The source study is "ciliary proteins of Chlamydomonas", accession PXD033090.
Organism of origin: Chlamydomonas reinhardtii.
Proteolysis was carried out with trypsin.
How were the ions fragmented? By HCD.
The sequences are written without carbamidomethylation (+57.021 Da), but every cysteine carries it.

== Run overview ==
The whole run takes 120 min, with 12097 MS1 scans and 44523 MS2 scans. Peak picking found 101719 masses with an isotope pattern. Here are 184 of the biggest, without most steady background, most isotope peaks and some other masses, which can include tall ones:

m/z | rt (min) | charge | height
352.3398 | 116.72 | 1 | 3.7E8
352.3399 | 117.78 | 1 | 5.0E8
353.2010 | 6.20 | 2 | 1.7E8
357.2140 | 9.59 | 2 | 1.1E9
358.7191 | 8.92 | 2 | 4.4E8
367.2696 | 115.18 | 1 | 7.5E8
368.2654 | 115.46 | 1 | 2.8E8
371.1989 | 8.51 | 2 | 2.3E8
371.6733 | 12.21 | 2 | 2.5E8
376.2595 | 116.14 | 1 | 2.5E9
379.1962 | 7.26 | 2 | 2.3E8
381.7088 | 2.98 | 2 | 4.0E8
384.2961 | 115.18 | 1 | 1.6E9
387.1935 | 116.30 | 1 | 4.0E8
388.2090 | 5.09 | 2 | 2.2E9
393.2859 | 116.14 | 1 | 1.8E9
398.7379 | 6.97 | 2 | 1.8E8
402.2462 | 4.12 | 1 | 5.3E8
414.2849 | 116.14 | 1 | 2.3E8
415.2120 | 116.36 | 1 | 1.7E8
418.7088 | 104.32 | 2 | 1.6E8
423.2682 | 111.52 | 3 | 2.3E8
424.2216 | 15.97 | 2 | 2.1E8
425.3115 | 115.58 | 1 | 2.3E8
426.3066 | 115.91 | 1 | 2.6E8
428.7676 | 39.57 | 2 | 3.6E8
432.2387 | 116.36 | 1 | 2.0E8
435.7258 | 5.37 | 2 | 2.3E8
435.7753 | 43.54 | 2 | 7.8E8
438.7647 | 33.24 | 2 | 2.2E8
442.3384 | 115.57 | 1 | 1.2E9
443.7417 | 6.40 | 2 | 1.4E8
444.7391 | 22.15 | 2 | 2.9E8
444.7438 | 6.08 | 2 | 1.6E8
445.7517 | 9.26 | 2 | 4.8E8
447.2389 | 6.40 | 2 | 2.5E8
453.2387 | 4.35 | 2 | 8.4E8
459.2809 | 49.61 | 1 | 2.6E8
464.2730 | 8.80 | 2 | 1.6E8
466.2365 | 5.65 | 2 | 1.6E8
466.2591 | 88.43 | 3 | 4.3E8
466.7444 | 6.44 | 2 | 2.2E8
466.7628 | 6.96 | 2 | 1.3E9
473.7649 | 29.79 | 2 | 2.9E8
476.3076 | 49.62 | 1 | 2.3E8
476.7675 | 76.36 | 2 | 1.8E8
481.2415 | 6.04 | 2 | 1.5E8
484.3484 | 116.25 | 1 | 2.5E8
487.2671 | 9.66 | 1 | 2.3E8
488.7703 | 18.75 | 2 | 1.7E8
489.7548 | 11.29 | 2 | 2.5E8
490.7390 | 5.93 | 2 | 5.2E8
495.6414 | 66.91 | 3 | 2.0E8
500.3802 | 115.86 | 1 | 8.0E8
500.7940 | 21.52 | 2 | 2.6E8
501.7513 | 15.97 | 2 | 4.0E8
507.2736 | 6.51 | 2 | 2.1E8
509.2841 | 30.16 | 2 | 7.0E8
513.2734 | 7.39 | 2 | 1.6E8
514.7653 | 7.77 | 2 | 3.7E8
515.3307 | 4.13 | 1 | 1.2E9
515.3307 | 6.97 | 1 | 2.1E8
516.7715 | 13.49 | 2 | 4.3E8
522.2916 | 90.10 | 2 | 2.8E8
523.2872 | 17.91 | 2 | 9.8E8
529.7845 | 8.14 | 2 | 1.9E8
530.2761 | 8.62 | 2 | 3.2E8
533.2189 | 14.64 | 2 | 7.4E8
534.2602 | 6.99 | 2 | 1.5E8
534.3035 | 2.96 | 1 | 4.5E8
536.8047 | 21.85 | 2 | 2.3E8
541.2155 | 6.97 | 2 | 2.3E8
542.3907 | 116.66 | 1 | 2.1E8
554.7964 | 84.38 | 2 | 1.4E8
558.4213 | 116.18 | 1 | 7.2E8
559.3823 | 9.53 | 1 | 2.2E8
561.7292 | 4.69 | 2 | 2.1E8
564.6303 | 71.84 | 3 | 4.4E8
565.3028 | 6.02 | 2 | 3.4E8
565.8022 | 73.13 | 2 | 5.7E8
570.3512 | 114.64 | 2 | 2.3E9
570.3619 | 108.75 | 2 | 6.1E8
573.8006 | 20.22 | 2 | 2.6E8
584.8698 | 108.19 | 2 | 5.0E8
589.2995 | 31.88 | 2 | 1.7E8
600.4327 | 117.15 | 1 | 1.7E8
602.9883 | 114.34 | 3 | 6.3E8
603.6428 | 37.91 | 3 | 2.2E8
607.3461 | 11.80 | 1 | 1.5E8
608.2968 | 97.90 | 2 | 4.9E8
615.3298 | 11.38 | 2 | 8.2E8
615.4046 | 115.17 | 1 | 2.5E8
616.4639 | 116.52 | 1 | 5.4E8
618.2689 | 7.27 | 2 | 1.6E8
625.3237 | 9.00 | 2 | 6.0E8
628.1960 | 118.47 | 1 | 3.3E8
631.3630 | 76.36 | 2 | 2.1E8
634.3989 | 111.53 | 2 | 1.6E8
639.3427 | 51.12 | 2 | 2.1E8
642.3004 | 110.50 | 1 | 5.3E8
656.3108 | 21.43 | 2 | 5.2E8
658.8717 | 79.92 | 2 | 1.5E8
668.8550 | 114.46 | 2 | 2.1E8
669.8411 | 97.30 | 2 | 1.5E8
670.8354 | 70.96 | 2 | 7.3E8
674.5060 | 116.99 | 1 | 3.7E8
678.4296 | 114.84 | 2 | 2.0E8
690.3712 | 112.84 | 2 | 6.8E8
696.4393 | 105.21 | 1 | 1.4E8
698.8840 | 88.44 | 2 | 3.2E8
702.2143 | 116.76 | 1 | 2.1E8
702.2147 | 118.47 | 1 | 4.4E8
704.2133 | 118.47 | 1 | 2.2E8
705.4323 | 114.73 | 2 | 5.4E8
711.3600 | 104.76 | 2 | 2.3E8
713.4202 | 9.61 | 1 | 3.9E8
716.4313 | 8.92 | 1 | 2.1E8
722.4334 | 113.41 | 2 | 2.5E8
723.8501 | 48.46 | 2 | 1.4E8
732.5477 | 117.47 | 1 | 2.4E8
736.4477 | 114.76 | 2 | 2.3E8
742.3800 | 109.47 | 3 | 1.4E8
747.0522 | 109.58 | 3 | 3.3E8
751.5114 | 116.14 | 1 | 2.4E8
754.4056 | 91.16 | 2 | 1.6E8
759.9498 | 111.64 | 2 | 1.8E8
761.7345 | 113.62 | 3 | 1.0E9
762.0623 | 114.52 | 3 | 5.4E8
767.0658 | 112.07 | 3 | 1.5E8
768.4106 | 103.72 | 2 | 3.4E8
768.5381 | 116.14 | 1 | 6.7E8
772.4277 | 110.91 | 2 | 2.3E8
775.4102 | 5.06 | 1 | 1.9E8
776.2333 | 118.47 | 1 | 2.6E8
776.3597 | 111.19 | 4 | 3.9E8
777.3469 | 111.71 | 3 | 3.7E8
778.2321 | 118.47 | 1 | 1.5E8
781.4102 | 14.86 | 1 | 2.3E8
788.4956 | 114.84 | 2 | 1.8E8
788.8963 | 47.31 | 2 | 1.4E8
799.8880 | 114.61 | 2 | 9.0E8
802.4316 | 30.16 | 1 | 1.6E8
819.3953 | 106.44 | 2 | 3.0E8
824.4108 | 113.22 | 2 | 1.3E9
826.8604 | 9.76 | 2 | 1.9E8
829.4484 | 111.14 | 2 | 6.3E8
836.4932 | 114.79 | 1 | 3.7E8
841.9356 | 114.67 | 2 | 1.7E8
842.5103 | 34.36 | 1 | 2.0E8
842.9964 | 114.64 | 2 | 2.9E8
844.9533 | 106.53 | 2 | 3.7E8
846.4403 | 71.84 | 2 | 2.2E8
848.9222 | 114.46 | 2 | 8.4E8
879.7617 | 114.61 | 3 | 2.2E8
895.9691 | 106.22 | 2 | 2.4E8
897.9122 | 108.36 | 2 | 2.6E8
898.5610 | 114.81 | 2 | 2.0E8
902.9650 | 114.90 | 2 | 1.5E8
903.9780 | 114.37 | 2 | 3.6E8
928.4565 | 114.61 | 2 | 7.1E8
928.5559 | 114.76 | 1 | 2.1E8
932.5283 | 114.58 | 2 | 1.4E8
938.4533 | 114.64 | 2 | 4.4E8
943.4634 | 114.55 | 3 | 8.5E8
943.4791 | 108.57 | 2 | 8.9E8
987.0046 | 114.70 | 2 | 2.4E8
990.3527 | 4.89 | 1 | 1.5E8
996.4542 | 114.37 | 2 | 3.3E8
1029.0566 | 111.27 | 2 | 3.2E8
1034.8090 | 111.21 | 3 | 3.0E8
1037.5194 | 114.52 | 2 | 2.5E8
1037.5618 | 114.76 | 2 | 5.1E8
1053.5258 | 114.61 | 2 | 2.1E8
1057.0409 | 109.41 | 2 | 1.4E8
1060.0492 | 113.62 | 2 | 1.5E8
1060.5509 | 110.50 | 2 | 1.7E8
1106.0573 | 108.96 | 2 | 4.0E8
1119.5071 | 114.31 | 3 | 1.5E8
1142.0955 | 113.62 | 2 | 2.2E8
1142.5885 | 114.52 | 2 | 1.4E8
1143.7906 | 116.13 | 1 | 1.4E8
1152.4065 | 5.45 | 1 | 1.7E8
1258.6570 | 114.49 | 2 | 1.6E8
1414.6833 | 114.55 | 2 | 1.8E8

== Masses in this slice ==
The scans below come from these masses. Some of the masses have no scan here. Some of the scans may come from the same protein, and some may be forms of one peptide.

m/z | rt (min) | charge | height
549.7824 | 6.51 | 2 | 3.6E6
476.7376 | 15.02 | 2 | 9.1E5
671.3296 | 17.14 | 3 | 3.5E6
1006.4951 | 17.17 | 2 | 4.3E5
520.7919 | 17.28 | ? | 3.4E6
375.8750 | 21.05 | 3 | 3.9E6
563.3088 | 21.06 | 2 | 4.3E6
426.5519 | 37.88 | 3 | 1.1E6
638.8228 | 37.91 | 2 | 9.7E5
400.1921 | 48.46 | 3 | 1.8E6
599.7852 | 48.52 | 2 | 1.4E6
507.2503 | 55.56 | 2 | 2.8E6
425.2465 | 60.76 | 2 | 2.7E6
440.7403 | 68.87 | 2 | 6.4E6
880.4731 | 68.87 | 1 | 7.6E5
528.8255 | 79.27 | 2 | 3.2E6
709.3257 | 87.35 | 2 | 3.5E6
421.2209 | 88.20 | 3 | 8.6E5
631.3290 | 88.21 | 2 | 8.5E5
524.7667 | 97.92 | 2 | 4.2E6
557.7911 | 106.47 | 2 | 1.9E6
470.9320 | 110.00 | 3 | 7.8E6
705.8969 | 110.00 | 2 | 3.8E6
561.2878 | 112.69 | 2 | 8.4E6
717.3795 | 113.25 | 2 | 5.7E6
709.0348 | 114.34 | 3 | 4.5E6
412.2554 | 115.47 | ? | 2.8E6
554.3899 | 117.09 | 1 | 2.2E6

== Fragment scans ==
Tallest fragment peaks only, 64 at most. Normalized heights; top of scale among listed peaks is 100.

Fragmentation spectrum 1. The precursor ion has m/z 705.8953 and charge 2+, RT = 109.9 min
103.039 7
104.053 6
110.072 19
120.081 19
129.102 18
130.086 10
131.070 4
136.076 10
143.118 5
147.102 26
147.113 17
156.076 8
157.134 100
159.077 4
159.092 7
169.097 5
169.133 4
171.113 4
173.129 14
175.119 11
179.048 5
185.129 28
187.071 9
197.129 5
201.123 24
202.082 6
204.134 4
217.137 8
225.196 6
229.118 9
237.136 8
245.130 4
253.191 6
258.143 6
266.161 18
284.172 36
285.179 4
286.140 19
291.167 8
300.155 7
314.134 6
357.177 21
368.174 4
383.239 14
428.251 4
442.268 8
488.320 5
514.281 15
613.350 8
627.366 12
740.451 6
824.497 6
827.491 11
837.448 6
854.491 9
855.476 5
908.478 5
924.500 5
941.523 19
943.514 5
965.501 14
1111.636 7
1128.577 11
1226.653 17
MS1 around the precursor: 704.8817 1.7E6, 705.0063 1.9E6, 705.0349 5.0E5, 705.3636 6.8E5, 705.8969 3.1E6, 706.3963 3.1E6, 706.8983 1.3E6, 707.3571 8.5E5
Fragment matches: 147.113 is y1+ +K | 284.172 is y2+ +H | 383.239 is y3+ +V | 514.281 is y4+ +M | 627.366 is y5+ +L | 740.451 is y6+ +L | 941.523 is y8+ +NS | 1111.636 is y10+ +GL | 1226.653 is y11+ +D | 185.129 is b2+ +AI | 300.155 is b3+ +D | 357.177 is b4+ +G | 129.102 is y1-H2O+ | 130.086 is y1-NH3+ | 266.161 is y2-H2O+ | 924.500 is y8-NH3+ | 157.134 is a2+ | 143.118 is internal GL-CO | 171.113 is internal GL | 173.129 is internal SL-CO | 201.123 is internal SL | 202.082 is internal NS | 217.137 is internal LM-CO | 229.118 is internal ID | 237.136 is internal VH | 245.130 is internal LM | 286.140 is internal IDG | 368.174 is internal MVH | 428.251 is internal LNSL | 104.053 is immonium M | 110.072 is immonium H
First choice: AIDGLNSLLMVHK (99%)
From: MIR domain-containing protein (CHLRE_16g665450v5, A0A2K3CTW4)

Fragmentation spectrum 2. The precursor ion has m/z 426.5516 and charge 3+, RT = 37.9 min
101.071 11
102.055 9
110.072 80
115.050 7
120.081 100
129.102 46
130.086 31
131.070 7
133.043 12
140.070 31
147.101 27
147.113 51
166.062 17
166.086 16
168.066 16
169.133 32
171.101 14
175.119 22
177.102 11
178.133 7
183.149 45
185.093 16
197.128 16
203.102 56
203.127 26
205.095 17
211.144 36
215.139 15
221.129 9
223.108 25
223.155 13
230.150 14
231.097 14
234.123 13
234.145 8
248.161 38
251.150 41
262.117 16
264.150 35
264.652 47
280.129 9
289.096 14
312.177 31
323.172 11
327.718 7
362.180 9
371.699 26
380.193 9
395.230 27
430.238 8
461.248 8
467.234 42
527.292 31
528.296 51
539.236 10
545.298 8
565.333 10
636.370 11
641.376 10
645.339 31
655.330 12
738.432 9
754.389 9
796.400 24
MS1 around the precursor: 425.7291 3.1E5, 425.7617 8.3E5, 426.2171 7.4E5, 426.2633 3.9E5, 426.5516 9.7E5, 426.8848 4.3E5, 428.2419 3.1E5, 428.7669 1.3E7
Fragment matches: 147.113 is y1+ +K | 248.161 is y2+ +T | 395.230 is y3+ +F | 565.333 is y5+ +GI | 636.370 is y6+ +A | 796.400 is y7+ +C | 467.234 is y8++ +H | 231.097 is b2+ +TE | 129.102 is y1-H2O+ | 130.086 is y1-NH3+ | 230.150 is y2-H2O+ | 203.102 is a2+ | 289.096 is internal CAG | 362.180 is internal ELH-H2O | 380.193 is internal ELH | 102.055 is immonium E | 110.072 is immonium H | 120.081 is immonium F | 133.043 is immonium C(cam)
First choice: TELHCAGIFTK isolated at M+1 (99%)
From: MIR domain-containing protein (CHLRE_16g665450v5, A0A2K3CTW4)

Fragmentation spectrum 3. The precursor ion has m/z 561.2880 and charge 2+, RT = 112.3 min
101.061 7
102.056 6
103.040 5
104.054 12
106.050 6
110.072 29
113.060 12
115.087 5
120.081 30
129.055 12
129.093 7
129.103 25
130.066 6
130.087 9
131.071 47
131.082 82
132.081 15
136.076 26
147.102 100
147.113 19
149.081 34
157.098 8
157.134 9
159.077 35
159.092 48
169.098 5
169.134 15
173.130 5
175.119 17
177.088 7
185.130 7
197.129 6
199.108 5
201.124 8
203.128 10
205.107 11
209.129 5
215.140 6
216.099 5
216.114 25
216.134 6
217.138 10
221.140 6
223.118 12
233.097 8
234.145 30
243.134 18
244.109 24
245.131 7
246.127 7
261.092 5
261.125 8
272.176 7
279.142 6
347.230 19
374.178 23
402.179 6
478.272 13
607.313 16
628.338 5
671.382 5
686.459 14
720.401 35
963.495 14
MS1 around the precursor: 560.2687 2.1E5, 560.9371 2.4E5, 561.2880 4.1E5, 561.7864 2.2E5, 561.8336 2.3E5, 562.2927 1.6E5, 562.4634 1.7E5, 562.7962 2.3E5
Fragment matches: 147.113 is y1+ +K | 234.145 is y2+ +S | 347.230 is y3+ +L | 478.272 is y4+ +M | 607.313 is y5+ +E | 720.401 is y6+ +L | 963.495 is y8+ +GW | 159.077 is b2+ +SA | 216.099 is b3+ +G | 402.179 is b4+ +W | 129.103 is y1-H2O+ | 130.087 is y1-NH3+ | 216.134 is y2-H2O+ | 131.082 is a2+ | 374.178 is internal LEM | 102.056 is immonium E | 104.054 is immonium M | 159.092 is immonium W
First choice: SAGWLEMLSK (99%)
From: MIR domain-containing protein (CHLRE_16g665450v5, A0A2K3CTW4)

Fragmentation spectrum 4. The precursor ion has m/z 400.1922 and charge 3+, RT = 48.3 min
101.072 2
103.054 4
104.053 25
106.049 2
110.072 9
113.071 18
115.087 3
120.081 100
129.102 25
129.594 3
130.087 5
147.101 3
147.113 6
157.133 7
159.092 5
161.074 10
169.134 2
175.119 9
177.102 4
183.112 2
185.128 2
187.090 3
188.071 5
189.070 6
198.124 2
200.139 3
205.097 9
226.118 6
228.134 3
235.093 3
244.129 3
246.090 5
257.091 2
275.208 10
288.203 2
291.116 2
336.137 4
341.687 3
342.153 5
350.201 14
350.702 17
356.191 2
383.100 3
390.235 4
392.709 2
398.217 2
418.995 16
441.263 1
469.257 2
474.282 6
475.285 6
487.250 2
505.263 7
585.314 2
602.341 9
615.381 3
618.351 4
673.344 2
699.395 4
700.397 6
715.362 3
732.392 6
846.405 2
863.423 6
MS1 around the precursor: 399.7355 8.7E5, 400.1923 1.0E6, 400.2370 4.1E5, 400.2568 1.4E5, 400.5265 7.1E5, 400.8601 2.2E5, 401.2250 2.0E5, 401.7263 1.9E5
Fragment matches: 147.113 is y1+ +K | 275.208 is y2+ +K | 390.235 is y3+ +D | 505.263 is y4+ +D | 618.351 is y5+ +L | 732.392 is y6+ +N | 863.423 is y7+ +M | 205.097 is b2+ +FG | 336.137 is b3+ +M | 129.102 is y1-H2O+ | 130.087 is y1-NH3+ | 129.594 is y2-NH3++ | 487.250 is y4-H2O+ | 244.129 is y4-H2O++ | 715.362 is y6-NH3+ | 846.405 is y7-NH3+ | 177.102 is a2+ | 161.074 is internal GM-CO | 189.070 is internal GM | 200.139 is internal NL-CO | 228.134 is internal NL | 246.090 is internal MN | 104.053 is immonium M | 120.081 is immonium F
First choice: FGMMNLDDKK (99%)
From: MIR domain-containing protein (CHLRE_16g665450v5, A0A2K3CTW4)

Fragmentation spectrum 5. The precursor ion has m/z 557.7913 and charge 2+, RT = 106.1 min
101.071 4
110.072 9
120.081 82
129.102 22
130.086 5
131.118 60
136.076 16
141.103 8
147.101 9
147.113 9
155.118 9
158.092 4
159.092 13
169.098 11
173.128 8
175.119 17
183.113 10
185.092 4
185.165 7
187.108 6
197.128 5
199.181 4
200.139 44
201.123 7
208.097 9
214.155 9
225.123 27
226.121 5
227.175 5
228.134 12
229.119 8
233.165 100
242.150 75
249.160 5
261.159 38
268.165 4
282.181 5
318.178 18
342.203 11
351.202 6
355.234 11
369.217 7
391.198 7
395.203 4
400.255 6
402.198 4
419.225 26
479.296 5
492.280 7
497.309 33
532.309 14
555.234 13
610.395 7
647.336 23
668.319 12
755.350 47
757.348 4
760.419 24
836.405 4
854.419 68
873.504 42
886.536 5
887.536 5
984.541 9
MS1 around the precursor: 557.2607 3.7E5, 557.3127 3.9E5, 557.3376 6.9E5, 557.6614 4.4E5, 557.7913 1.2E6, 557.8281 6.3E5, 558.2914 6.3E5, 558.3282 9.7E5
Fragment matches: 175.119 is y1+ +R | 395.203 is y3+ +YG | 555.234 is y4+ +C | 668.319 is y5+ +L | 755.350 is y6+ +S | 854.419 is y7+ +V | 261.159 is b2+ +FI | 158.092 is y1-NH3+ | 836.405 is y7-H2O+ | 233.165 is a2+ | 120.081 is immonium F | 136.076 is immonium Y
First choice: FIVSLCYGR (99%)
From: MIR domain-containing protein (CHLRE_16g665450v5, A0A2K3CTW4)
Probable second peptide in the scan: LQLLDLTGNK [z=2] - 147.113 is y1+ | 242.150 is b2+ | 318.178 is y3+ | 355.234 is b3+ | 419.225 is y4+ | 532.309 is y5+ | 647.336 is y6+ | 760.419 is y7+ | 873.504 is y8+

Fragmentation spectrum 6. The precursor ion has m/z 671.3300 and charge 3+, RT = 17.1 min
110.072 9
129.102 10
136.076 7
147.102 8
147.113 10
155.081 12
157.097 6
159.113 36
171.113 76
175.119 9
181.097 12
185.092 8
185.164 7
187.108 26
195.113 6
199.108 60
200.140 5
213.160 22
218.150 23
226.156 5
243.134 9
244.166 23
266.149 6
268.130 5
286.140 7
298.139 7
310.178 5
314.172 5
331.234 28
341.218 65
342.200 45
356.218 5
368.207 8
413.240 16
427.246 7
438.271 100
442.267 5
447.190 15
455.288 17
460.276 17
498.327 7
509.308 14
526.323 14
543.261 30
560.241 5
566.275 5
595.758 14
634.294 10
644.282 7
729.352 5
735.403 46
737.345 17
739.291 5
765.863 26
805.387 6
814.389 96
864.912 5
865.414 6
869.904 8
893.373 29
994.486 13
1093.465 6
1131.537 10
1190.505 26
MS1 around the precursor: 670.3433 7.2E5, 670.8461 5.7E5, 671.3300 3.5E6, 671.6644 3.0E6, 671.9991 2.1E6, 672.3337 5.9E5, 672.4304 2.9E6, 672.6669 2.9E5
Fragment matches: 147.113 is y1+ +K | 244.166 is y2+ +P | 341.218 is y3+ +P | 171.113 is y3++ | 438.271 is y4+ +P | 509.308 is y5+ +A | 735.403 is y7+ +PE | 368.207 is y7++ | 994.486 is y10+ +GSD | 1131.537 is y11+ +H | 566.275 is y11++ | 737.345 is y15++ | 765.863 is y16++ +G | 814.389 is y17++ +P | 864.912 is y18++ +T | 187.108 is b2+ +VS | 129.102 is y1-H2O+ | 226.156 is y2-H2O+ | 805.387 is y17-H2O++ | 266.149 is b3-H2O+ | 159.113 is a2+ | 155.081 is internal PG | 157.097 is internal SP-CO | 181.097 is internal PT-H2O | 185.092 is internal SP | 195.113 is internal PP | 199.108 is internal PT | 268.130 is internal SPT-H2O | 286.140 is internal SPT | 298.139 is internal PEA | 110.072 is immonium H | 865.414 is y18++ M+1
First choice: VSPTPGPSSAHGSDPEAPPPK (99%)
From: MIR domain-containing protein (CHLRE_16g665450v5, A0A2K3CTW4)

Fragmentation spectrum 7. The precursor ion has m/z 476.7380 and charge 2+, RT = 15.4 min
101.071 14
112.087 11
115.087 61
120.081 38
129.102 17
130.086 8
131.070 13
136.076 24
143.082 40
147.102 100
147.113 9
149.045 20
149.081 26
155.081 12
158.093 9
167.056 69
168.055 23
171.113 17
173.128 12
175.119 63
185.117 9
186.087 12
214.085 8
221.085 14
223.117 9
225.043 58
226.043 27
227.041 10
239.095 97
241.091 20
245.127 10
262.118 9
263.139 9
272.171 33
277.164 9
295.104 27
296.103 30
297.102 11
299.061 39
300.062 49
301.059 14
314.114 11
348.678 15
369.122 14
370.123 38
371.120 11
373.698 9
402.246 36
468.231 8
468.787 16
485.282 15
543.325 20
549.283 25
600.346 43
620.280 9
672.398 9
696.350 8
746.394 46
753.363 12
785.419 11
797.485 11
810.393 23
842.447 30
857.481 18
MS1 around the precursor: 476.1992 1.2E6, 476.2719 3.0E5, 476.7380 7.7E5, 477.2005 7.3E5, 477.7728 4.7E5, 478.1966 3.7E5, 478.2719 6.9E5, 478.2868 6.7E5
Fragment matches: 175.119 is y1+ +R | 402.246 is y4+ +GGI | 549.283 is y5+ +M(ox) | 696.350 is y6+ +F | 348.678 is y6++ | 810.393 is y8+ +GG | 143.082 is b2+ +AA | 158.093 is y1-NH3+ | 485.282 is y5-CH4SO+ | 746.394 is y8-CH4SO+ | 115.087 is a2+ | 186.087 is internal AGG | 262.118 is internal GGF | 112.087 is immonium R-NH3 | 120.081 is immonium F
First choice: AAGGFM(ox)GGIR (99%)
From: MIR domain-containing protein (CHLRE_16g665450v5, A0A2K3CTW4)

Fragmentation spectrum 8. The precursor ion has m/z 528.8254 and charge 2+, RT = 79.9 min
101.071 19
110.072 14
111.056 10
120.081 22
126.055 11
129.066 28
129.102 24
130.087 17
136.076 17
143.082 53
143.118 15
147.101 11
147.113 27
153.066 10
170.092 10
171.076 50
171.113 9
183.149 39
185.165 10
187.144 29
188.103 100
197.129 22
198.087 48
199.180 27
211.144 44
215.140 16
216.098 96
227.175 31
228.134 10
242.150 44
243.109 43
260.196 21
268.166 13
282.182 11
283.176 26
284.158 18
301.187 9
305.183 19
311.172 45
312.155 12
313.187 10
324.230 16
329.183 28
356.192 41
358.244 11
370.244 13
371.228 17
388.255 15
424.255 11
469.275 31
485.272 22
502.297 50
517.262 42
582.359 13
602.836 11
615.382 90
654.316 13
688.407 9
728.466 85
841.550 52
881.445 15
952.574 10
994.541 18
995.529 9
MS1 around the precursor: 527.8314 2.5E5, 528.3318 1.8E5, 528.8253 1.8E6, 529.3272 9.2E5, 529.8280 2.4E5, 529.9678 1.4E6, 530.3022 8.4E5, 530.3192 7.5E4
Fragment matches: 147.113 is y1+ +K | 260.196 is y2+ +L | 388.255 is y3+ +Q | 502.297 is y4+ +N | 615.382 is y5+ +L | 728.466 is y6+ +L | 841.550 is y7+ +L | 216.098 is b2+ +NT | 329.183 is b3+ +L | 129.102 is y1-H2O+ | 130.087 is y1-NH3+ | 370.244 is y3-H2O+ | 371.228 is y3-NH3+ | 485.272 is y4-NH3+ | 198.087 is b2-H2O+ | 311.172 is b3-H2O+ | 312.155 is b3-NH3+ | 424.255 is b4-H2O+ | 188.103 is a2+ | 301.187 is a3+ | 187.144 is internal TL-CO | 197.129 is internal TL-H2O | 199.180 is internal LL-CO | 215.140 is internal TL | 227.175 is internal LL | 228.134 is internal LN | 242.150 is internal QL | 243.109 is internal NQ | 356.192 is internal LNQ | 469.275 is internal LLNQ | 101.071 is immonium Q
First choice: NTLLLNQLK (99%)
From: MIR domain-containing protein (CHLRE_16g665450v5, A0A2K3CTW4)

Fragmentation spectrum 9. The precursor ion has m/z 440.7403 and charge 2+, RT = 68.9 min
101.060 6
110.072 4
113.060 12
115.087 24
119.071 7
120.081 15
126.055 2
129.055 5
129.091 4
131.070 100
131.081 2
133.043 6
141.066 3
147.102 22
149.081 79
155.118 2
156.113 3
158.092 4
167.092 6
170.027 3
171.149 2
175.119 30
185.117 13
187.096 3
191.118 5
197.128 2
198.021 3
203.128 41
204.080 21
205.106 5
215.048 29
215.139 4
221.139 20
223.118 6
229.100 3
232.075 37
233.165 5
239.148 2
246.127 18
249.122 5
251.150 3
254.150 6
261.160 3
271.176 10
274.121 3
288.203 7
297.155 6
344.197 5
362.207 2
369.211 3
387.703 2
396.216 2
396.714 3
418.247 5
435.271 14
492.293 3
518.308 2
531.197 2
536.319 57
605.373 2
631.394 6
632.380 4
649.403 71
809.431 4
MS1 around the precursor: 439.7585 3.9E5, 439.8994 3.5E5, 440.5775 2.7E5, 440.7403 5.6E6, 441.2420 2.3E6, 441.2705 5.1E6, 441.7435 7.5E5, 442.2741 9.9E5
Fragment matches: 175.119 is y1+ +R | 288.203 is y2+ +L | 435.271 is y3+ +F | 536.319 is y4+ +T | 649.403 is y5+ +L | 809.431 is y6+ +C | 232.075 is b2+ +AC | 158.092 is y1-NH3+ | 271.176 is y2-NH3+ | 418.247 is y3-NH3+ | 518.308 is y4-H2O+ | 631.394 is y5-H2O+ | 632.380 is y5-NH3+ | 396.216 is y6-H2O++ | 204.080 is a2+ | 344.197 is internal LTF-H2O | 362.207 is internal LTF | 120.081 is immonium F | 133.043 is immonium C(cam)
First choice: ACLTFLR (99%)
From: MIR domain-containing protein (CHLRE_16g665450v5, A0A2K3CTW4)

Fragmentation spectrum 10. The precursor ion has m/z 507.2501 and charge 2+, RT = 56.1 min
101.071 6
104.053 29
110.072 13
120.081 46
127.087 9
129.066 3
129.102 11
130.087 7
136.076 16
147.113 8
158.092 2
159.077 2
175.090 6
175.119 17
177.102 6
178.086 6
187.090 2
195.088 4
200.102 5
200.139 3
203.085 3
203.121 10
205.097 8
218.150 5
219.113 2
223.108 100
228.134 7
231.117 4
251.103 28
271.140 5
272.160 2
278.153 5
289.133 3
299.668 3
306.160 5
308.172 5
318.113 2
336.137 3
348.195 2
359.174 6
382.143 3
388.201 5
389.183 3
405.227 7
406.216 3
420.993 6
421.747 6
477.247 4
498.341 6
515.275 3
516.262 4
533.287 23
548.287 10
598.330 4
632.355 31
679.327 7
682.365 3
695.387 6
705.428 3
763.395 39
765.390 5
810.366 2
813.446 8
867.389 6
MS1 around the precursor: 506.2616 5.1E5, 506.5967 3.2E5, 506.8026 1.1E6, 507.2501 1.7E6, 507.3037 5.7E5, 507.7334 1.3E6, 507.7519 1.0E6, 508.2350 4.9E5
Fragment matches: 175.119 is y1+ +R | 306.160 is y2+ +M | 405.227 is y3+ +V | 533.287 is y4+ +Q | 632.355 is y5+ +V | 763.395 is y6+ +M | 251.103 is b2+ +SY | 382.143 is b3+ +M | 158.092 is y1-NH3+ | 289.133 is y2-NH3+ | 388.201 is y3-NH3+ | 515.275 is y4-H2O+ | 516.262 is y4-NH3+ | 223.108 is a2+ | 200.139 is internal VQ-CO | 203.121 is internal MV-CO | 228.134 is internal VQ | 231.117 is internal MV | 359.174 is internal MVQ | 101.071 is immonium Q | 104.053 is immonium M | 136.076 is immonium Y
First choice: SYMVQVMR (99%)
From: MIR domain-containing protein (CHLRE_16g665450v5, A0A2K3CTW4)
Probable second peptide in the scan: FGMMAAQMK [z=2] - 147.113 is y1+ | 205.097 is b2+ | 278.153 is y2+ | 336.137 is b3+ | 477.247 is y4+ | 548.287 is y5+ | 679.327 is y6+ | 810.366 is y7+ | 867.389 is y8+

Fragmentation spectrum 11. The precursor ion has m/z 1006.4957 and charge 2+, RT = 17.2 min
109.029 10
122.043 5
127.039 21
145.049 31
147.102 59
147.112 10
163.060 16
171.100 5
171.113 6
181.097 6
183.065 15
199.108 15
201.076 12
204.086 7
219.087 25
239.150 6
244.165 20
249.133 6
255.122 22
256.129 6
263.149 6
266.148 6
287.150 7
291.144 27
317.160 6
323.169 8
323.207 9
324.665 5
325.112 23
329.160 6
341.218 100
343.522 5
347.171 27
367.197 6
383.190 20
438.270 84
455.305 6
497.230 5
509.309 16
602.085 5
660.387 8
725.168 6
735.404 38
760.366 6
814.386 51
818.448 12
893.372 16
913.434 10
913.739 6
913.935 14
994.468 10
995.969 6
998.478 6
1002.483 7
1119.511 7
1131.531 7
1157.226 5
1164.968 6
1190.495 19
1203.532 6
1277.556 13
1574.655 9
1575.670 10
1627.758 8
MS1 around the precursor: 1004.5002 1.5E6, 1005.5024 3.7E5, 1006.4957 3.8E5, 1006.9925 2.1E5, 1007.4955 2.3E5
The same neutral mass as scan 6, in a different charge state and at about the same time. Recurring here: scan 6's y2+, y3+, y4+, y5+, y7+, y10+, y11+ and y17++.
Fragment matches: 147.112 is y1+ +K | 244.165 is y2+ +P | 341.218 is y3+ +P | 438.270 is y4+ +P | 509.309 is y5+ +A | 735.404 is y7+ +PE | 994.468 is y10+ +GSD | 1131.531 is y11+ +H | 1627.758 is y17+ | 814.386 is y17++ | 913.434 is y19++ +PT | 1277.556 is b14+ | 323.207 is y3-H2O+ | 266.148 is b3-H2O+ | 367.197 is b4-H2O+ | 256.129 is internal TPG | 383.190 is internal SPTP | 497.230 is internal PGPSSA | 913.935 is y19++ M+1
First choice: VSPTPGPSSAHGSDPEAPPPK (99%)
From: MIR domain-containing protein (CHLRE_16g665450v5, A0A2K3CTW4)

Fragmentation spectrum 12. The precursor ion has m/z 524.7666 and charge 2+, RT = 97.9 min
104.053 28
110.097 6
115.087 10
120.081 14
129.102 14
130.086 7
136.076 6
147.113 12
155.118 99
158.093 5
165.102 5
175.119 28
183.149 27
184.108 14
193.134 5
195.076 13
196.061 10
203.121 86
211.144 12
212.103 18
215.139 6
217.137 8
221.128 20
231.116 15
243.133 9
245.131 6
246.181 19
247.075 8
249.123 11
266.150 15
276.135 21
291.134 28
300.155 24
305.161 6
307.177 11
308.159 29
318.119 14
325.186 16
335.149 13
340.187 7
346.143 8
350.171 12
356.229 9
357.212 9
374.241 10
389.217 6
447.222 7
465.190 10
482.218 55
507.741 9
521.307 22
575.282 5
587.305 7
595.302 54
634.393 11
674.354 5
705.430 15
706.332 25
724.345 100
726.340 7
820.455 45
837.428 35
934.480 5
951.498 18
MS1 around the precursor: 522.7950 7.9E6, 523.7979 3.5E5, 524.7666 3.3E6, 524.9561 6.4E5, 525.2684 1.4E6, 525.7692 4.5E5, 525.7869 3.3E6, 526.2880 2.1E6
Fragment matches: 175.119 is y1+ +R | 335.149 is y2+ +C | 482.218 is y3+ +F | 595.302 is y4+ +I | 724.345 is y5+ +E | 837.428 is y6+ +L | 934.480 is y7+ +P | 212.103 is b2+ +NP | 325.186 is b3+ +L | 158.093 is y1-NH3+ | 318.119 is y2-NH3+ | 465.190 is y3-NH3+ | 706.332 is y5-H2O+ | 195.076 is b2-NH3+ | 307.177 is b3-H2O+ | 308.159 is b3-NH3+ | 184.108 is a2+ | 340.187 is internal PLE | 120.081 is immonium F
First choice: NPLEIFCR (99%)
From: MIR domain-containing protein (CHLRE_16g665450v5, A0A2K3CTW4)

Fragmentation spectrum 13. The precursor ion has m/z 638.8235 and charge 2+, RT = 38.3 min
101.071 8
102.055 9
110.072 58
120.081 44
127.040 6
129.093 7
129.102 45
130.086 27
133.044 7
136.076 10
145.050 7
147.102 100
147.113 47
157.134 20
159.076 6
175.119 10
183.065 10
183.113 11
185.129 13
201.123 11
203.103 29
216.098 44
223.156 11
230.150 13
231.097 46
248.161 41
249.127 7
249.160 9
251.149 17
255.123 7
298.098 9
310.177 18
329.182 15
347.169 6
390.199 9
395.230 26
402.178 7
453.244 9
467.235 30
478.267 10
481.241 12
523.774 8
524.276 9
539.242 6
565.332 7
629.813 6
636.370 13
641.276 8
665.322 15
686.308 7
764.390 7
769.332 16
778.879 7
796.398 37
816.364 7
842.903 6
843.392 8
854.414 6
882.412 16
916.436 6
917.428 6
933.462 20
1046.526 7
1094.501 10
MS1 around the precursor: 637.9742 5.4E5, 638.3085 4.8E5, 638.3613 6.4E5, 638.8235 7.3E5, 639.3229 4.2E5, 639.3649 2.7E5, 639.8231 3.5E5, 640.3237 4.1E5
Fragment matches: 147.113 is y1+ +K | 248.161 is y2+ +T | 395.230 is y3+ +F | 565.332 is y5+ +GI | 636.370 is y6+ +A | 796.398 is y7+ +C | 933.462 is y8+ +H | 467.235 is y8++ | 1046.526 is y9+ +L | 523.774 is y9++ | 231.097 is b2+ +TE | 481.241 is b4+ +LH | 641.276 is b5+ +C | 769.332 is b7+ +AG | 882.412 is b8+ +I | 129.102 is y1-H2O+ | 130.086 is y1-NH3+ | 230.150 is y2-H2O+ | 310.177 is y6-NH3++ | 390.199 is y7-NH3++ | 916.436 is y8-NH3+ | 203.103 is a2+ | 453.244 is a4+ | 854.414 is a8+ | 629.813 is prec-H2O++ | 223.156 is internal LH-CO | 251.149 is internal LH | 298.098 is internal HC | 402.178 is internal CAGI | 102.055 is immonium E | 110.072 is immonium H | 120.081 is immonium F | 133.044 is immonium C(cam) | 524.276 is y9++ M+1
First choice: TELHCAGIFTK (99%)
From: MIR domain-containing protein (CHLRE_16g665450v5, A0A2K3CTW4)

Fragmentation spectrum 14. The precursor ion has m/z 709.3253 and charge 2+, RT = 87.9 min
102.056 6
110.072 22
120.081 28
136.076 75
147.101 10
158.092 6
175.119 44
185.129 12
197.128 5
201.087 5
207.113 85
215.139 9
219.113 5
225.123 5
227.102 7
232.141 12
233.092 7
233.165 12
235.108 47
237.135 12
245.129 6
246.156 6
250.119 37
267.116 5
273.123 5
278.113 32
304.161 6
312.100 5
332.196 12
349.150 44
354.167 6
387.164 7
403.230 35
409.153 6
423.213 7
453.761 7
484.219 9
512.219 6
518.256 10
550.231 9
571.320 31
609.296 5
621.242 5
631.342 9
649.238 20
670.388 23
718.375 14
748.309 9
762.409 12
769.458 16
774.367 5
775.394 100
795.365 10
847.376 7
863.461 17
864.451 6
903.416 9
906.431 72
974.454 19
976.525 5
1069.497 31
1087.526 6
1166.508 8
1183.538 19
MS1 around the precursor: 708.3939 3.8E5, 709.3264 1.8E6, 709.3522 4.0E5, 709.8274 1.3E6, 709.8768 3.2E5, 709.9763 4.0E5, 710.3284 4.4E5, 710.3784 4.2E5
Fragment matches: 175.119 is y1+ +R | 304.161 is y2+ +E | 403.230 is y3+ +V | 518.256 is y4+ +D | 631.342 is y5+ +L | 718.375 is y6+ +S | 775.394 is y7+ +G | 906.431 is y8+ +M | 1069.497 is y9+ +Y | 1183.538 is y10+ +N | 235.108 is b2+ +AY | 349.150 is b3+ +N | 512.219 is b4+ +Y | 158.092 is y1-NH3+ | 1166.508 is y10-NH3+ | 207.113 is a2+ | 484.219 is a4+ | 250.119 is internal YN-CO | 278.113 is internal YN | 409.153 is internal NYM | 102.056 is immonium E | 136.076 is immonium Y
First choice: AYNYMGSLDVER (99%)
From: MIR domain-containing protein (CHLRE_16g665450v5, A0A2K3CTW4)

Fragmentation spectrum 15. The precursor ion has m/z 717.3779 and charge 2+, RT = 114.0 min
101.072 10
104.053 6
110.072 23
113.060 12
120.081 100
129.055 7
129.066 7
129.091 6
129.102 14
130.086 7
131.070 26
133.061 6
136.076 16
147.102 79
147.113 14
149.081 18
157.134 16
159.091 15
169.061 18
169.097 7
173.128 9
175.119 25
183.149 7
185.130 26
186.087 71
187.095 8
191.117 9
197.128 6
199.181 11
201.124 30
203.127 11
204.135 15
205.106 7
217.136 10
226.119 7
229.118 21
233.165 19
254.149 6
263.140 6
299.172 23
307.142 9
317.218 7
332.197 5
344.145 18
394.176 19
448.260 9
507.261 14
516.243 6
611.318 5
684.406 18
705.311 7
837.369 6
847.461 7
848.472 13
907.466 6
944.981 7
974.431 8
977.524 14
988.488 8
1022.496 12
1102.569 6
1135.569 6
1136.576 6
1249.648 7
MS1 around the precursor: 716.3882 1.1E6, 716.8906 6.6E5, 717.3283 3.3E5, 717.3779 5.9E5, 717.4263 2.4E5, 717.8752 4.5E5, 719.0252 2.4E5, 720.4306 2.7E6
Fragment matches: 147.113 is y1+ +K | 307.142 is y2+ +C | 394.176 is y3+ +S | 507.261 is y4+ +I | 907.466 is y7+ +TWI | 1022.496 is y8+ +D | 1135.569 is y9+ +I | 186.087 is b2+ +GQ | 299.172 is b3+ +L | 129.102 is y1-H2O+ | 130.086 is y1-NH3+ | 169.061 is b2-NH3+ | 516.243 is internal IDTW | 101.072 is immonium Q | 159.091 is immonium W | 1136.576 is y9+ M+1
First choice: GQLIDTWIISCK (99%)
From: MIR domain-containing protein (CHLRE_16g665450v5, A0A2K3CTW4)

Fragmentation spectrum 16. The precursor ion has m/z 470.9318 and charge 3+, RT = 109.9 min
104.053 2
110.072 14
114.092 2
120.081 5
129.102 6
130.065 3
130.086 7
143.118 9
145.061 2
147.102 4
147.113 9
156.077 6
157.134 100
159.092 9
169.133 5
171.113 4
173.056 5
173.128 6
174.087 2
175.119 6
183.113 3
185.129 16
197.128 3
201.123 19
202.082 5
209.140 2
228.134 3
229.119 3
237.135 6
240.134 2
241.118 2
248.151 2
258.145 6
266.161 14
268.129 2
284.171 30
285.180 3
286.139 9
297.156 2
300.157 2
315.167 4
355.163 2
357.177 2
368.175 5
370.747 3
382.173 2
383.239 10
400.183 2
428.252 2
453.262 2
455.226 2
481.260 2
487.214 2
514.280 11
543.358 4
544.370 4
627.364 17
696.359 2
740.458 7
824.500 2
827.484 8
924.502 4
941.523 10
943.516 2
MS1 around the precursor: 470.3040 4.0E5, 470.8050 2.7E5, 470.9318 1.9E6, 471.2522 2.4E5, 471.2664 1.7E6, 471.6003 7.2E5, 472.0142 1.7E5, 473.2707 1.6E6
Same neutral mass as scan 1, in a different charge state and at about the same time. Shared peaks include that scan's b3+, b4+, y1+, y2+, y3+, y4+, y5+ and y8+.
Fragment matches: 147.113 is y1+ +K | 284.171 is y2+ +H | 383.239 is y3+ +V | 514.280 is y4+ +M | 627.364 is y5+ +L | 827.484 is y7+ +SL | 941.523 is y8+ +N | 185.129 is b2+ +AI | 300.157 is b3+ +D | 357.177 is b4+ +G | 129.102 is y1-H2O+ | 130.086 is y1-NH3+ | 266.161 is y2-H2O+ | 924.502 is y8-NH3+ | 157.134 is a2+ | 143.118 is internal GL-CO | 145.061 is internal DG-CO | 171.113 is internal GL | 173.056 is internal DG | 173.128 is internal SL-CO | 174.087 is internal NS-CO | 183.113 is internal SL-H2O | 201.123 is internal SL | 202.082 is internal NS | 209.140 is internal VH-CO | 228.134 is internal LN | 229.119 is internal ID | 237.135 is internal VH | 286.139 is internal IDG | 297.156 is internal LNS-H2O | 315.167 is internal LNS | 368.175 is internal MVH | 400.183 is internal DGLN | 428.252 is internal LNSL | 481.260 is internal LMVH | 104.053 is immonium M | 110.072 is immonium H
First choice: AIDGLNSLLMVHK (99%)
From: MIR domain-containing protein (CHLRE_16g665450v5, A0A2K3CTW4)

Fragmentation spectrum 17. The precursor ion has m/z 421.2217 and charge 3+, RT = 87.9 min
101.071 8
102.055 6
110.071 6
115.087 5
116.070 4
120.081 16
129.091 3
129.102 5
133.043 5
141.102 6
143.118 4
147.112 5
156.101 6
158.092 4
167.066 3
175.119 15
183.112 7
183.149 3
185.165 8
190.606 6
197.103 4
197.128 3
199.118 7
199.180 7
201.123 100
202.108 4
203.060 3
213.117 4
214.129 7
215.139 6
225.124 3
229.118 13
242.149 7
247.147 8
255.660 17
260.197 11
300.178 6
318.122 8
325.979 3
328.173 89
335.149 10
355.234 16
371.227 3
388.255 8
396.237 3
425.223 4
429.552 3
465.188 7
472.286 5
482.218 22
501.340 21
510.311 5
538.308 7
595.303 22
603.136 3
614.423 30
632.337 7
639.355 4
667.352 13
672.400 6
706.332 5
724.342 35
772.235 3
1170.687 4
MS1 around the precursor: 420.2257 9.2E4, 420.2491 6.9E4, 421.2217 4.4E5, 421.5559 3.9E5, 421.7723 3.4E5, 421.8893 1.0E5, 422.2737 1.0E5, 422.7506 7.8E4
Relative to scan 12, the neutral mass is about 213.12 Da heavier. The peaks in common include scan 12's y1+, y2+, y3+, y4+ and y5+. Shifted by that mass: scan 12's b2+ to 425.223 (b4+ here), b3+ to 538.308 (b5+ here).
Fragment matches: 175.119 is y1+ +R | 335.149 is y2+ +C | 482.218 is y3+ +F | 595.303 is y4+ +I | 724.342 is y5+ +E | 214.129 is b2+ +GR | 328.173 is b3+ +N | 425.223 is b4+ +P | 213.117 is b4++ | 538.308 is b5+ +L | 667.352 is b6+ +E | 158.092 is y1-NH3+ | 318.122 is y2-NH3+ | 465.188 is y3-NH3+ | 706.332 is y5-H2O+ | 197.103 is b2-NH3+ | 300.178 is a3+ | 510.311 is a5+ | 639.355 is a6+ | 102.055 is immonium E | 120.081 is immonium F | 133.043 is immonium C(cam)
First choice: GRNPLEIFCR (99%)
From: MIR domain-containing protein (CHLRE_16g665450v5, A0A2K3CTW4)

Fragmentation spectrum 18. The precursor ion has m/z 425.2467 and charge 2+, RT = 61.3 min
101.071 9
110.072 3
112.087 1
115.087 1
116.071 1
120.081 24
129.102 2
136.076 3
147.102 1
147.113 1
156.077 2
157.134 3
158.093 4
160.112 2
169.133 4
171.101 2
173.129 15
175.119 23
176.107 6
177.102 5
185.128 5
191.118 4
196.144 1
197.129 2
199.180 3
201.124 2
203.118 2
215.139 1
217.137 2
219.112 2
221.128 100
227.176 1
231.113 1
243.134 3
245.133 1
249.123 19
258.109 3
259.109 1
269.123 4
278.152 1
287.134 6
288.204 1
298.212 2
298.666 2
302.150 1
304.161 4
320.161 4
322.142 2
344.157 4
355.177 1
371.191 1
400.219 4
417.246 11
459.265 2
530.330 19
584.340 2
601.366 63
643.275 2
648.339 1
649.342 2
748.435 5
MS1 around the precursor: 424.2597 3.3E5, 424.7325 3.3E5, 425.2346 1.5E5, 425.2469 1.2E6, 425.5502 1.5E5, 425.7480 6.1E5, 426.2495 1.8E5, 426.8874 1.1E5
Fragment matches: 175.119 is y1+ +R | 304.161 is y2+ +E | 417.246 is y3+ +I | 530.330 is y4+ +L | 601.366 is y5+ +A | 748.435 is y6+ +F | 249.123 is b2+ +TF | 320.161 is b3+ +A | 158.093 is y1-NH3+ | 287.134 is y2-NH3+ | 400.219 is y3-NH3+ | 584.340 is y5-NH3+ | 231.113 is b2-H2O+ | 302.150 is b3-H2O+ | 221.128 is a2+ | 157.134 is internal AL-CO | 185.128 is internal AL | 191.118 is internal FA-CO | 199.180 is internal LI-CO | 215.139 is internal IE-CO | 219.112 is internal FA | 227.176 is internal LI | 243.134 is internal IE | 298.212 is internal ALI | 112.087 is immonium R-NH3 | 120.081 is immonium F
First choice: TFALIER (99%)
From: MIR domain-containing protein (CHLRE_16g665450v5, A0A2K3CTW4)

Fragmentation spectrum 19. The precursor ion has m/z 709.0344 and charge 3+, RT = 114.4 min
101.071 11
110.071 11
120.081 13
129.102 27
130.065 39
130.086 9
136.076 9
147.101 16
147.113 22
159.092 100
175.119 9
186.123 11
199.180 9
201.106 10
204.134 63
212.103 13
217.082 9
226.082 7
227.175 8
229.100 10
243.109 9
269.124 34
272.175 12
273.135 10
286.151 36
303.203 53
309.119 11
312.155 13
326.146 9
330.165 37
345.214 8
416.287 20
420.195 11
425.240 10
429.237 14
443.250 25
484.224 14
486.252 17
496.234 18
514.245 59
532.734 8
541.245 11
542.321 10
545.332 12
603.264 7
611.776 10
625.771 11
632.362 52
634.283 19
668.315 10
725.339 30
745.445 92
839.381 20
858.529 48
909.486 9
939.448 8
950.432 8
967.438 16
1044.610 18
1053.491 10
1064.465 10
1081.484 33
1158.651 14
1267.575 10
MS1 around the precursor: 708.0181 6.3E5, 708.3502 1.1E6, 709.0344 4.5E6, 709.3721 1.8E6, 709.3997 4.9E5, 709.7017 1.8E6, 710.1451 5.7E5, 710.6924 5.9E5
Fragment matches: 147.113 is y1+ +K | 204.134 is y2+ +G | 303.203 is y3+ +V | 416.287 is y4+ +I | 545.332 is y5+ +E | 632.362 is y6+ +S | 745.445 is y7+ +I | 858.529 is y8+ +I | 1044.610 is y9+ +W | 1158.651 is y10+ +N | 286.151 is b2+ +ER | 514.245 is b4+ +PM | 725.339 is b6+ +PN | 839.381 is b7+ +N | 420.195 is b7++ | 967.438 is b8+ +Q | 484.224 is b8++ | 1081.484 is b9+ +N | 541.245 is b9++ | 634.283 is b10++ +W | 129.102 is y1-H2O+ | 130.086 is y1-NH3+ | 186.123 is y2-H2O+ | 269.124 is b2-NH3+ | 496.234 is b4-H2O+ | 1064.465 is b9-NH3+ | 532.734 is b9-NH3++ | 625.771 is b10-NH3++ | 486.252 is a4+ | 939.448 is a8+ | 1053.491 is a9+ | 199.180 is internal II-CO | 201.106 is internal PM-CO | 212.103 is internal PN | 217.082 is internal SE | 227.175 is internal II | 229.100 is internal PM | 243.109 is internal NQ | 312.155 is internal ISE-H2O | 326.146 is internal PNN | 330.165 is internal ISE | 429.237 is internal SEIV | 443.250 is internal IISE | 101.071 is immonium Q | 159.092 is immonium W
First choice: ERPMPNNQNWIISEIVGK (99%)
From: MIR domain-containing protein (CHLRE_16g665450v5, A0A2K3CTW4)

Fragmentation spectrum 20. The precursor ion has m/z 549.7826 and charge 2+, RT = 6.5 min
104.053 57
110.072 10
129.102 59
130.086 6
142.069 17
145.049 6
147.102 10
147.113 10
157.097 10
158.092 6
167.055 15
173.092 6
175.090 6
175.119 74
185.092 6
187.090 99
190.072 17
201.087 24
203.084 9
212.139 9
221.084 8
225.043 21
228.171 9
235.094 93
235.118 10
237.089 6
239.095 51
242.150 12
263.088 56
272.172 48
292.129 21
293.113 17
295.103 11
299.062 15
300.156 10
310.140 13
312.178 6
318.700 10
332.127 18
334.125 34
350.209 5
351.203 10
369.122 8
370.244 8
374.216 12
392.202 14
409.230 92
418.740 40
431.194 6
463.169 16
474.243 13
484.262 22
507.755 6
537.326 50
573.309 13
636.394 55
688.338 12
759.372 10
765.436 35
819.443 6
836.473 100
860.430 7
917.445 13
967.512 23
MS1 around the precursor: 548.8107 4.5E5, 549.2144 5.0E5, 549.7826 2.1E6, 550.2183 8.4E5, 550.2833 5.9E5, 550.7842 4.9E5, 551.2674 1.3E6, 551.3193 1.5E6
Fragment matches: 175.119 is y1+ +R | 312.178 is y2+ +H | 409.230 is y3+ +P | 537.326 is y4+ +K | 636.394 is y5+ +V | 318.700 is y5++ | 765.436 is y6+ +E | 836.473 is y7+ +A | 418.740 is y7++ | 967.512 is y8+ +M | 484.262 is y8++ | 263.088 is b2+ +MM | 334.125 is b3+ +A | 463.169 is b4+ +E | 158.092 is y1-NH3+ | 392.202 is y3-NH3+ | 374.216 is y6-H2O++ | 819.443 is y7-NH3+ | 235.094 is a2+ | 173.092 is internal AE-CO | 175.090 is internal MA-CO | 201.087 is internal AE | 203.084 is internal MA | 228.171 is internal VK | 235.118 is internal PH | 300.156 is internal AEV | 332.127 is internal MAE | 431.194 is internal MAEV | 104.053 is immonium M | 110.072 is immonium H
First choice: MMAEVKPHR (99%)
From: MIR domain-containing protein (CHLRE_16g665450v5, A0A2K3CTW4)

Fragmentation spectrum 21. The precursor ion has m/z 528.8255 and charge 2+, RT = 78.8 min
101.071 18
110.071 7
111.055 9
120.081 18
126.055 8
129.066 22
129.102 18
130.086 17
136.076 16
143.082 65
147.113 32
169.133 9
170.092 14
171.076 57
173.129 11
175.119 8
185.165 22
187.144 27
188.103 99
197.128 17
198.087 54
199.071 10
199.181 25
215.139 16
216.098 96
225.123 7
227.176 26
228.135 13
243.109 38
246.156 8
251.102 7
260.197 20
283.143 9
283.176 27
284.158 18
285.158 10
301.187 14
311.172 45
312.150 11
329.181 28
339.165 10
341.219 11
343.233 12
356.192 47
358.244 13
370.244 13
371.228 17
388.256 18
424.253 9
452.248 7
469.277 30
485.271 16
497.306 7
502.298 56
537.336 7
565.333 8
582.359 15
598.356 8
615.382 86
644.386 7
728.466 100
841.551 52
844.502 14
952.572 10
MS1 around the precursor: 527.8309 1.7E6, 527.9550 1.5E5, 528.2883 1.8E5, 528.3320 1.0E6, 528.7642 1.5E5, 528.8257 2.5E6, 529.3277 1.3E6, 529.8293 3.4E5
Same precursor as scan 8. The peaks in common include scan 8's b3+, y1+, y2+, y3+, y4+, y5+, y6+ and y7+.
Fragment matches: 147.113 is y1+ +K | 260.197 is y2+ +L | 388.256 is y3+ +Q | 502.298 is y4+ +N | 615.382 is y5+ +L | 728.466 is y6+ +L | 841.551 is y7+ +L | 216.098 is b2+ +NT | 329.181 is b3+ +L | 129.102 is y1-H2O+ | 130.086 is y1-NH3+ | 370.244 is y3-H2O+ | 371.228 is y3-NH3+ | 485.271 is y4-NH3+ | 598.356 is y5-NH3+ | 198.087 is b2-H2O+ | 199.071 is b2-NH3+ | 311.172 is b3-H2O+ | 424.253 is b4-H2O+ | 537.336 is b5-H2O+ | 188.103 is a2+ | 301.187 is a3+ | 187.144 is internal TL-CO | 197.128 is internal TL-H2O | 199.181 is internal LL-CO | 215.139 is internal TL | 227.176 is internal LL | 228.135 is internal LN | 243.109 is internal NQ | 341.219 is internal LLN | 356.192 is internal LNQ | 469.277 is internal LLNQ | 101.071 is immonium Q
First choice: NTLLLNQLK (99%)
From: MIR domain-containing protein (CHLRE_16g665450v5, A0A2K3CTW4)

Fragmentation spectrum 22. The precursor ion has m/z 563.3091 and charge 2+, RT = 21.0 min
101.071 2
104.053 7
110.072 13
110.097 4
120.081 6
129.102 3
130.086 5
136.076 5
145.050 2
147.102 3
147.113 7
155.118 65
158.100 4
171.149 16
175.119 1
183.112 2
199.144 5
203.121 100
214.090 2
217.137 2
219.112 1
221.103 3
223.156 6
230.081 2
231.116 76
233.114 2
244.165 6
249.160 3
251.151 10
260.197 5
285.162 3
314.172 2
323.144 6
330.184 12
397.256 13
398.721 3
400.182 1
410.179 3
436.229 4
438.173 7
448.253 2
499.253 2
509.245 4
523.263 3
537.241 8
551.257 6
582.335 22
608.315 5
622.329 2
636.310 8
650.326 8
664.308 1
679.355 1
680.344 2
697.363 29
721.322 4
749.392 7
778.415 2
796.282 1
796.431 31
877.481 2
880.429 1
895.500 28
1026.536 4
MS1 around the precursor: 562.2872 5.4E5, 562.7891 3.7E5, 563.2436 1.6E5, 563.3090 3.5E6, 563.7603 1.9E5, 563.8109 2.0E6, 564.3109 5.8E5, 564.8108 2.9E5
Fragment matches: 147.113 is y1+ +K | 260.197 is y2+ +I | 397.256 is y3+ +H | 582.335 is y5+ +GQ | 697.363 is y6+ +D | 796.431 is y7+ +V | 398.721 is y7++ | 895.500 is y8+ +V | 448.253 is y8++ | 1026.536 is y9+ +M | 231.116 is b2+ +VM | 330.184 is b3+ +V | 129.102 is y1-H2O+ | 130.086 is y1-NH3+ | 679.355 is y6-H2O+ | 778.415 is y7-H2O+ | 877.481 is y8-H2O+ | 203.121 is a2+ | 171.149 is internal VV-CO | 199.144 is internal VV | 223.156 is internal HI-CO | 251.151 is internal HI | 314.172 is internal VVD | 323.144 is internal GQH | 400.182 is internal VDGQ | 436.229 is internal GQHI | 438.173 is internal DGQH | 101.071 is immonium Q | 104.053 is immonium M | 110.072 is immonium H
First choice: VMVVDGQHIK (99%)
From: MIR domain-containing protein (CHLRE_16g665450v5, A0A2K3CTW4)

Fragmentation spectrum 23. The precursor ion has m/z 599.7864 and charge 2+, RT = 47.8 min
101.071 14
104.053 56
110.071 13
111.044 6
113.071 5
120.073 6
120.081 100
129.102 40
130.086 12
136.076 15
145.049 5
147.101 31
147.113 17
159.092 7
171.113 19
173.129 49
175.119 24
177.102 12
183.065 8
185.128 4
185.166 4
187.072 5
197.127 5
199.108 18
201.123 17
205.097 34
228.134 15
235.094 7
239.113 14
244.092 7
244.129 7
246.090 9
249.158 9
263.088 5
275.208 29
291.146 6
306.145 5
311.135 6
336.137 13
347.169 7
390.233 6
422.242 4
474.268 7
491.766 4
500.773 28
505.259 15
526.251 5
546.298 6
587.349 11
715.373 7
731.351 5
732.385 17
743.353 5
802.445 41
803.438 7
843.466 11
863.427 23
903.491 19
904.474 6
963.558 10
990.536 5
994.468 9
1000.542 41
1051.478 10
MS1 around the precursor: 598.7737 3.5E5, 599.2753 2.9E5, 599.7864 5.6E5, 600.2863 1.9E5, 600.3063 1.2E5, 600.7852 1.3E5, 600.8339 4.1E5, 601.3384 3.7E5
Same neutral mass as scan 4, in a different charge state and at about the same time. Shared peaks include scan 4's b2+, b3+, y1+, y2+, y3+, y4+, y6+ and y7+.
Fragment matches: 147.113 is y1+ +K | 275.208 is y2+ +K | 390.233 is y3+ +D | 505.259 is y4+ +D | 732.385 is y6+ +NL | 863.427 is y7+ +M | 994.468 is y8+ +M | 1051.478 is y9+ +G | 526.251 is y9++ | 205.097 is b2+ +FG | 336.137 is b3+ +M | 129.102 is y1-H2O+ | 130.086 is y1-NH3+ | 177.102 is a2+ | 104.053 is immonium M | 120.081 is immonium F
First choice: FGMMNLDDKK (99%)
From: MIR domain-containing protein (CHLRE_16g665450v5, A0A2K3CTW4)

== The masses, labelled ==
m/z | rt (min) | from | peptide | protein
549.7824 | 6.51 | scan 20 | MMAEVKPHR | MIR domain-containing protein (A0A2K3CTW4)
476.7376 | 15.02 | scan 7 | AAGGFM(ox)GGIR | MIR domain-containing protein (A0A2K3CTW4)
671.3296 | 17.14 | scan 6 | VSPTPGPSSAHGSDPEAPPPK | MIR domain-containing protein (A0A2K3CTW4)
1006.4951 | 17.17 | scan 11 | VSPTPGPSSAHGSDPEAPPPK | MIR domain-containing protein (A0A2K3CTW4)
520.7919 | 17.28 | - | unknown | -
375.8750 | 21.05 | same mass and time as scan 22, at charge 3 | VMVVDGQHIK | MIR domain-containing protein (A0A2K3CTW4)
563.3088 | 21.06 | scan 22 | VMVVDGQHIK | MIR domain-containing protein (A0A2K3CTW4)
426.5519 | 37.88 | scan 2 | TELHCAGIFTK isolated at M+1 | MIR domain-containing protein (A0A2K3CTW4)
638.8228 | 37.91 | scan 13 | TELHCAGIFTK | MIR domain-containing protein (A0A2K3CTW4)
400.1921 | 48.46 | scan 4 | FGMMNLDDKK | MIR domain-containing protein (A0A2K3CTW4)
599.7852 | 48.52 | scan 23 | FGMMNLDDKK | MIR domain-containing protein (A0A2K3CTW4)
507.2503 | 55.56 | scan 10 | SYMVQVMR | MIR domain-containing protein (A0A2K3CTW4)
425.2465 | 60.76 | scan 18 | TFALIER | MIR domain-containing protein (A0A2K3CTW4)
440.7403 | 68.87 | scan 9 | ACLTFLR | MIR domain-containing protein (A0A2K3CTW4)
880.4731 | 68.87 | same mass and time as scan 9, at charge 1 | ACLTFLR | MIR domain-containing protein (A0A2K3CTW4)
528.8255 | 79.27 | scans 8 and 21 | NTLLLNQLK | MIR domain-containing protein (A0A2K3CTW4)
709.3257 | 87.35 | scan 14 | AYNYMGSLDVER | MIR domain-containing protein (A0A2K3CTW4)
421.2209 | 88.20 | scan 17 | GRNPLEIFCR | MIR domain-containing protein (A0A2K3CTW4)
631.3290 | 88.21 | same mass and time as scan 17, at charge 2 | GRNPLEIFCR | MIR domain-containing protein (A0A2K3CTW4)
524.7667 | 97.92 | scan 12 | NPLEIFCR | MIR domain-containing protein (A0A2K3CTW4)
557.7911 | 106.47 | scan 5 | FIVSLCYGR | MIR domain-containing protein (A0A2K3CTW4)
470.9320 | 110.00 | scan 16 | AIDGLNSLLMVHK | MIR domain-containing protein (A0A2K3CTW4)
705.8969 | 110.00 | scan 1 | AIDGLNSLLMVHK | MIR domain-containing protein (A0A2K3CTW4)
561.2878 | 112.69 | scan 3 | SAGWLEMLSK | MIR domain-containing protein (A0A2K3CTW4)
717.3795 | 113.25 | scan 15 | GQLIDTWIISCK | MIR domain-containing protein (A0A2K3CTW4)
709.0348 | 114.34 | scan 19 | ERPMPNNQNWIISEIVGK | MIR domain-containing protein (A0A2K3CTW4)
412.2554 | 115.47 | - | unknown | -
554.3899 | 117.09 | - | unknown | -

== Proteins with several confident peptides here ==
- Scans 1, 2, 3, 4, 5, 6, 7, 8, 9, 10, 11, 12, 13, 14, 15, 16, 17, 18, 19, 20, 21, 22 and 23: 18 peptides of MIR domain-containing protein (CHLRE_16g665450v5, A0A2K3CTW4). These scans cover residues 796-823, 834-845, 900-908, 947-954, 1011-1019, 1075-1083, 1091-1100, 1154-1164, 1202-1211, 1221-1241, 1314-1320, 1360-1371, 1382-1394, 1462-1468 and 1549-1568 of its 3210 residues.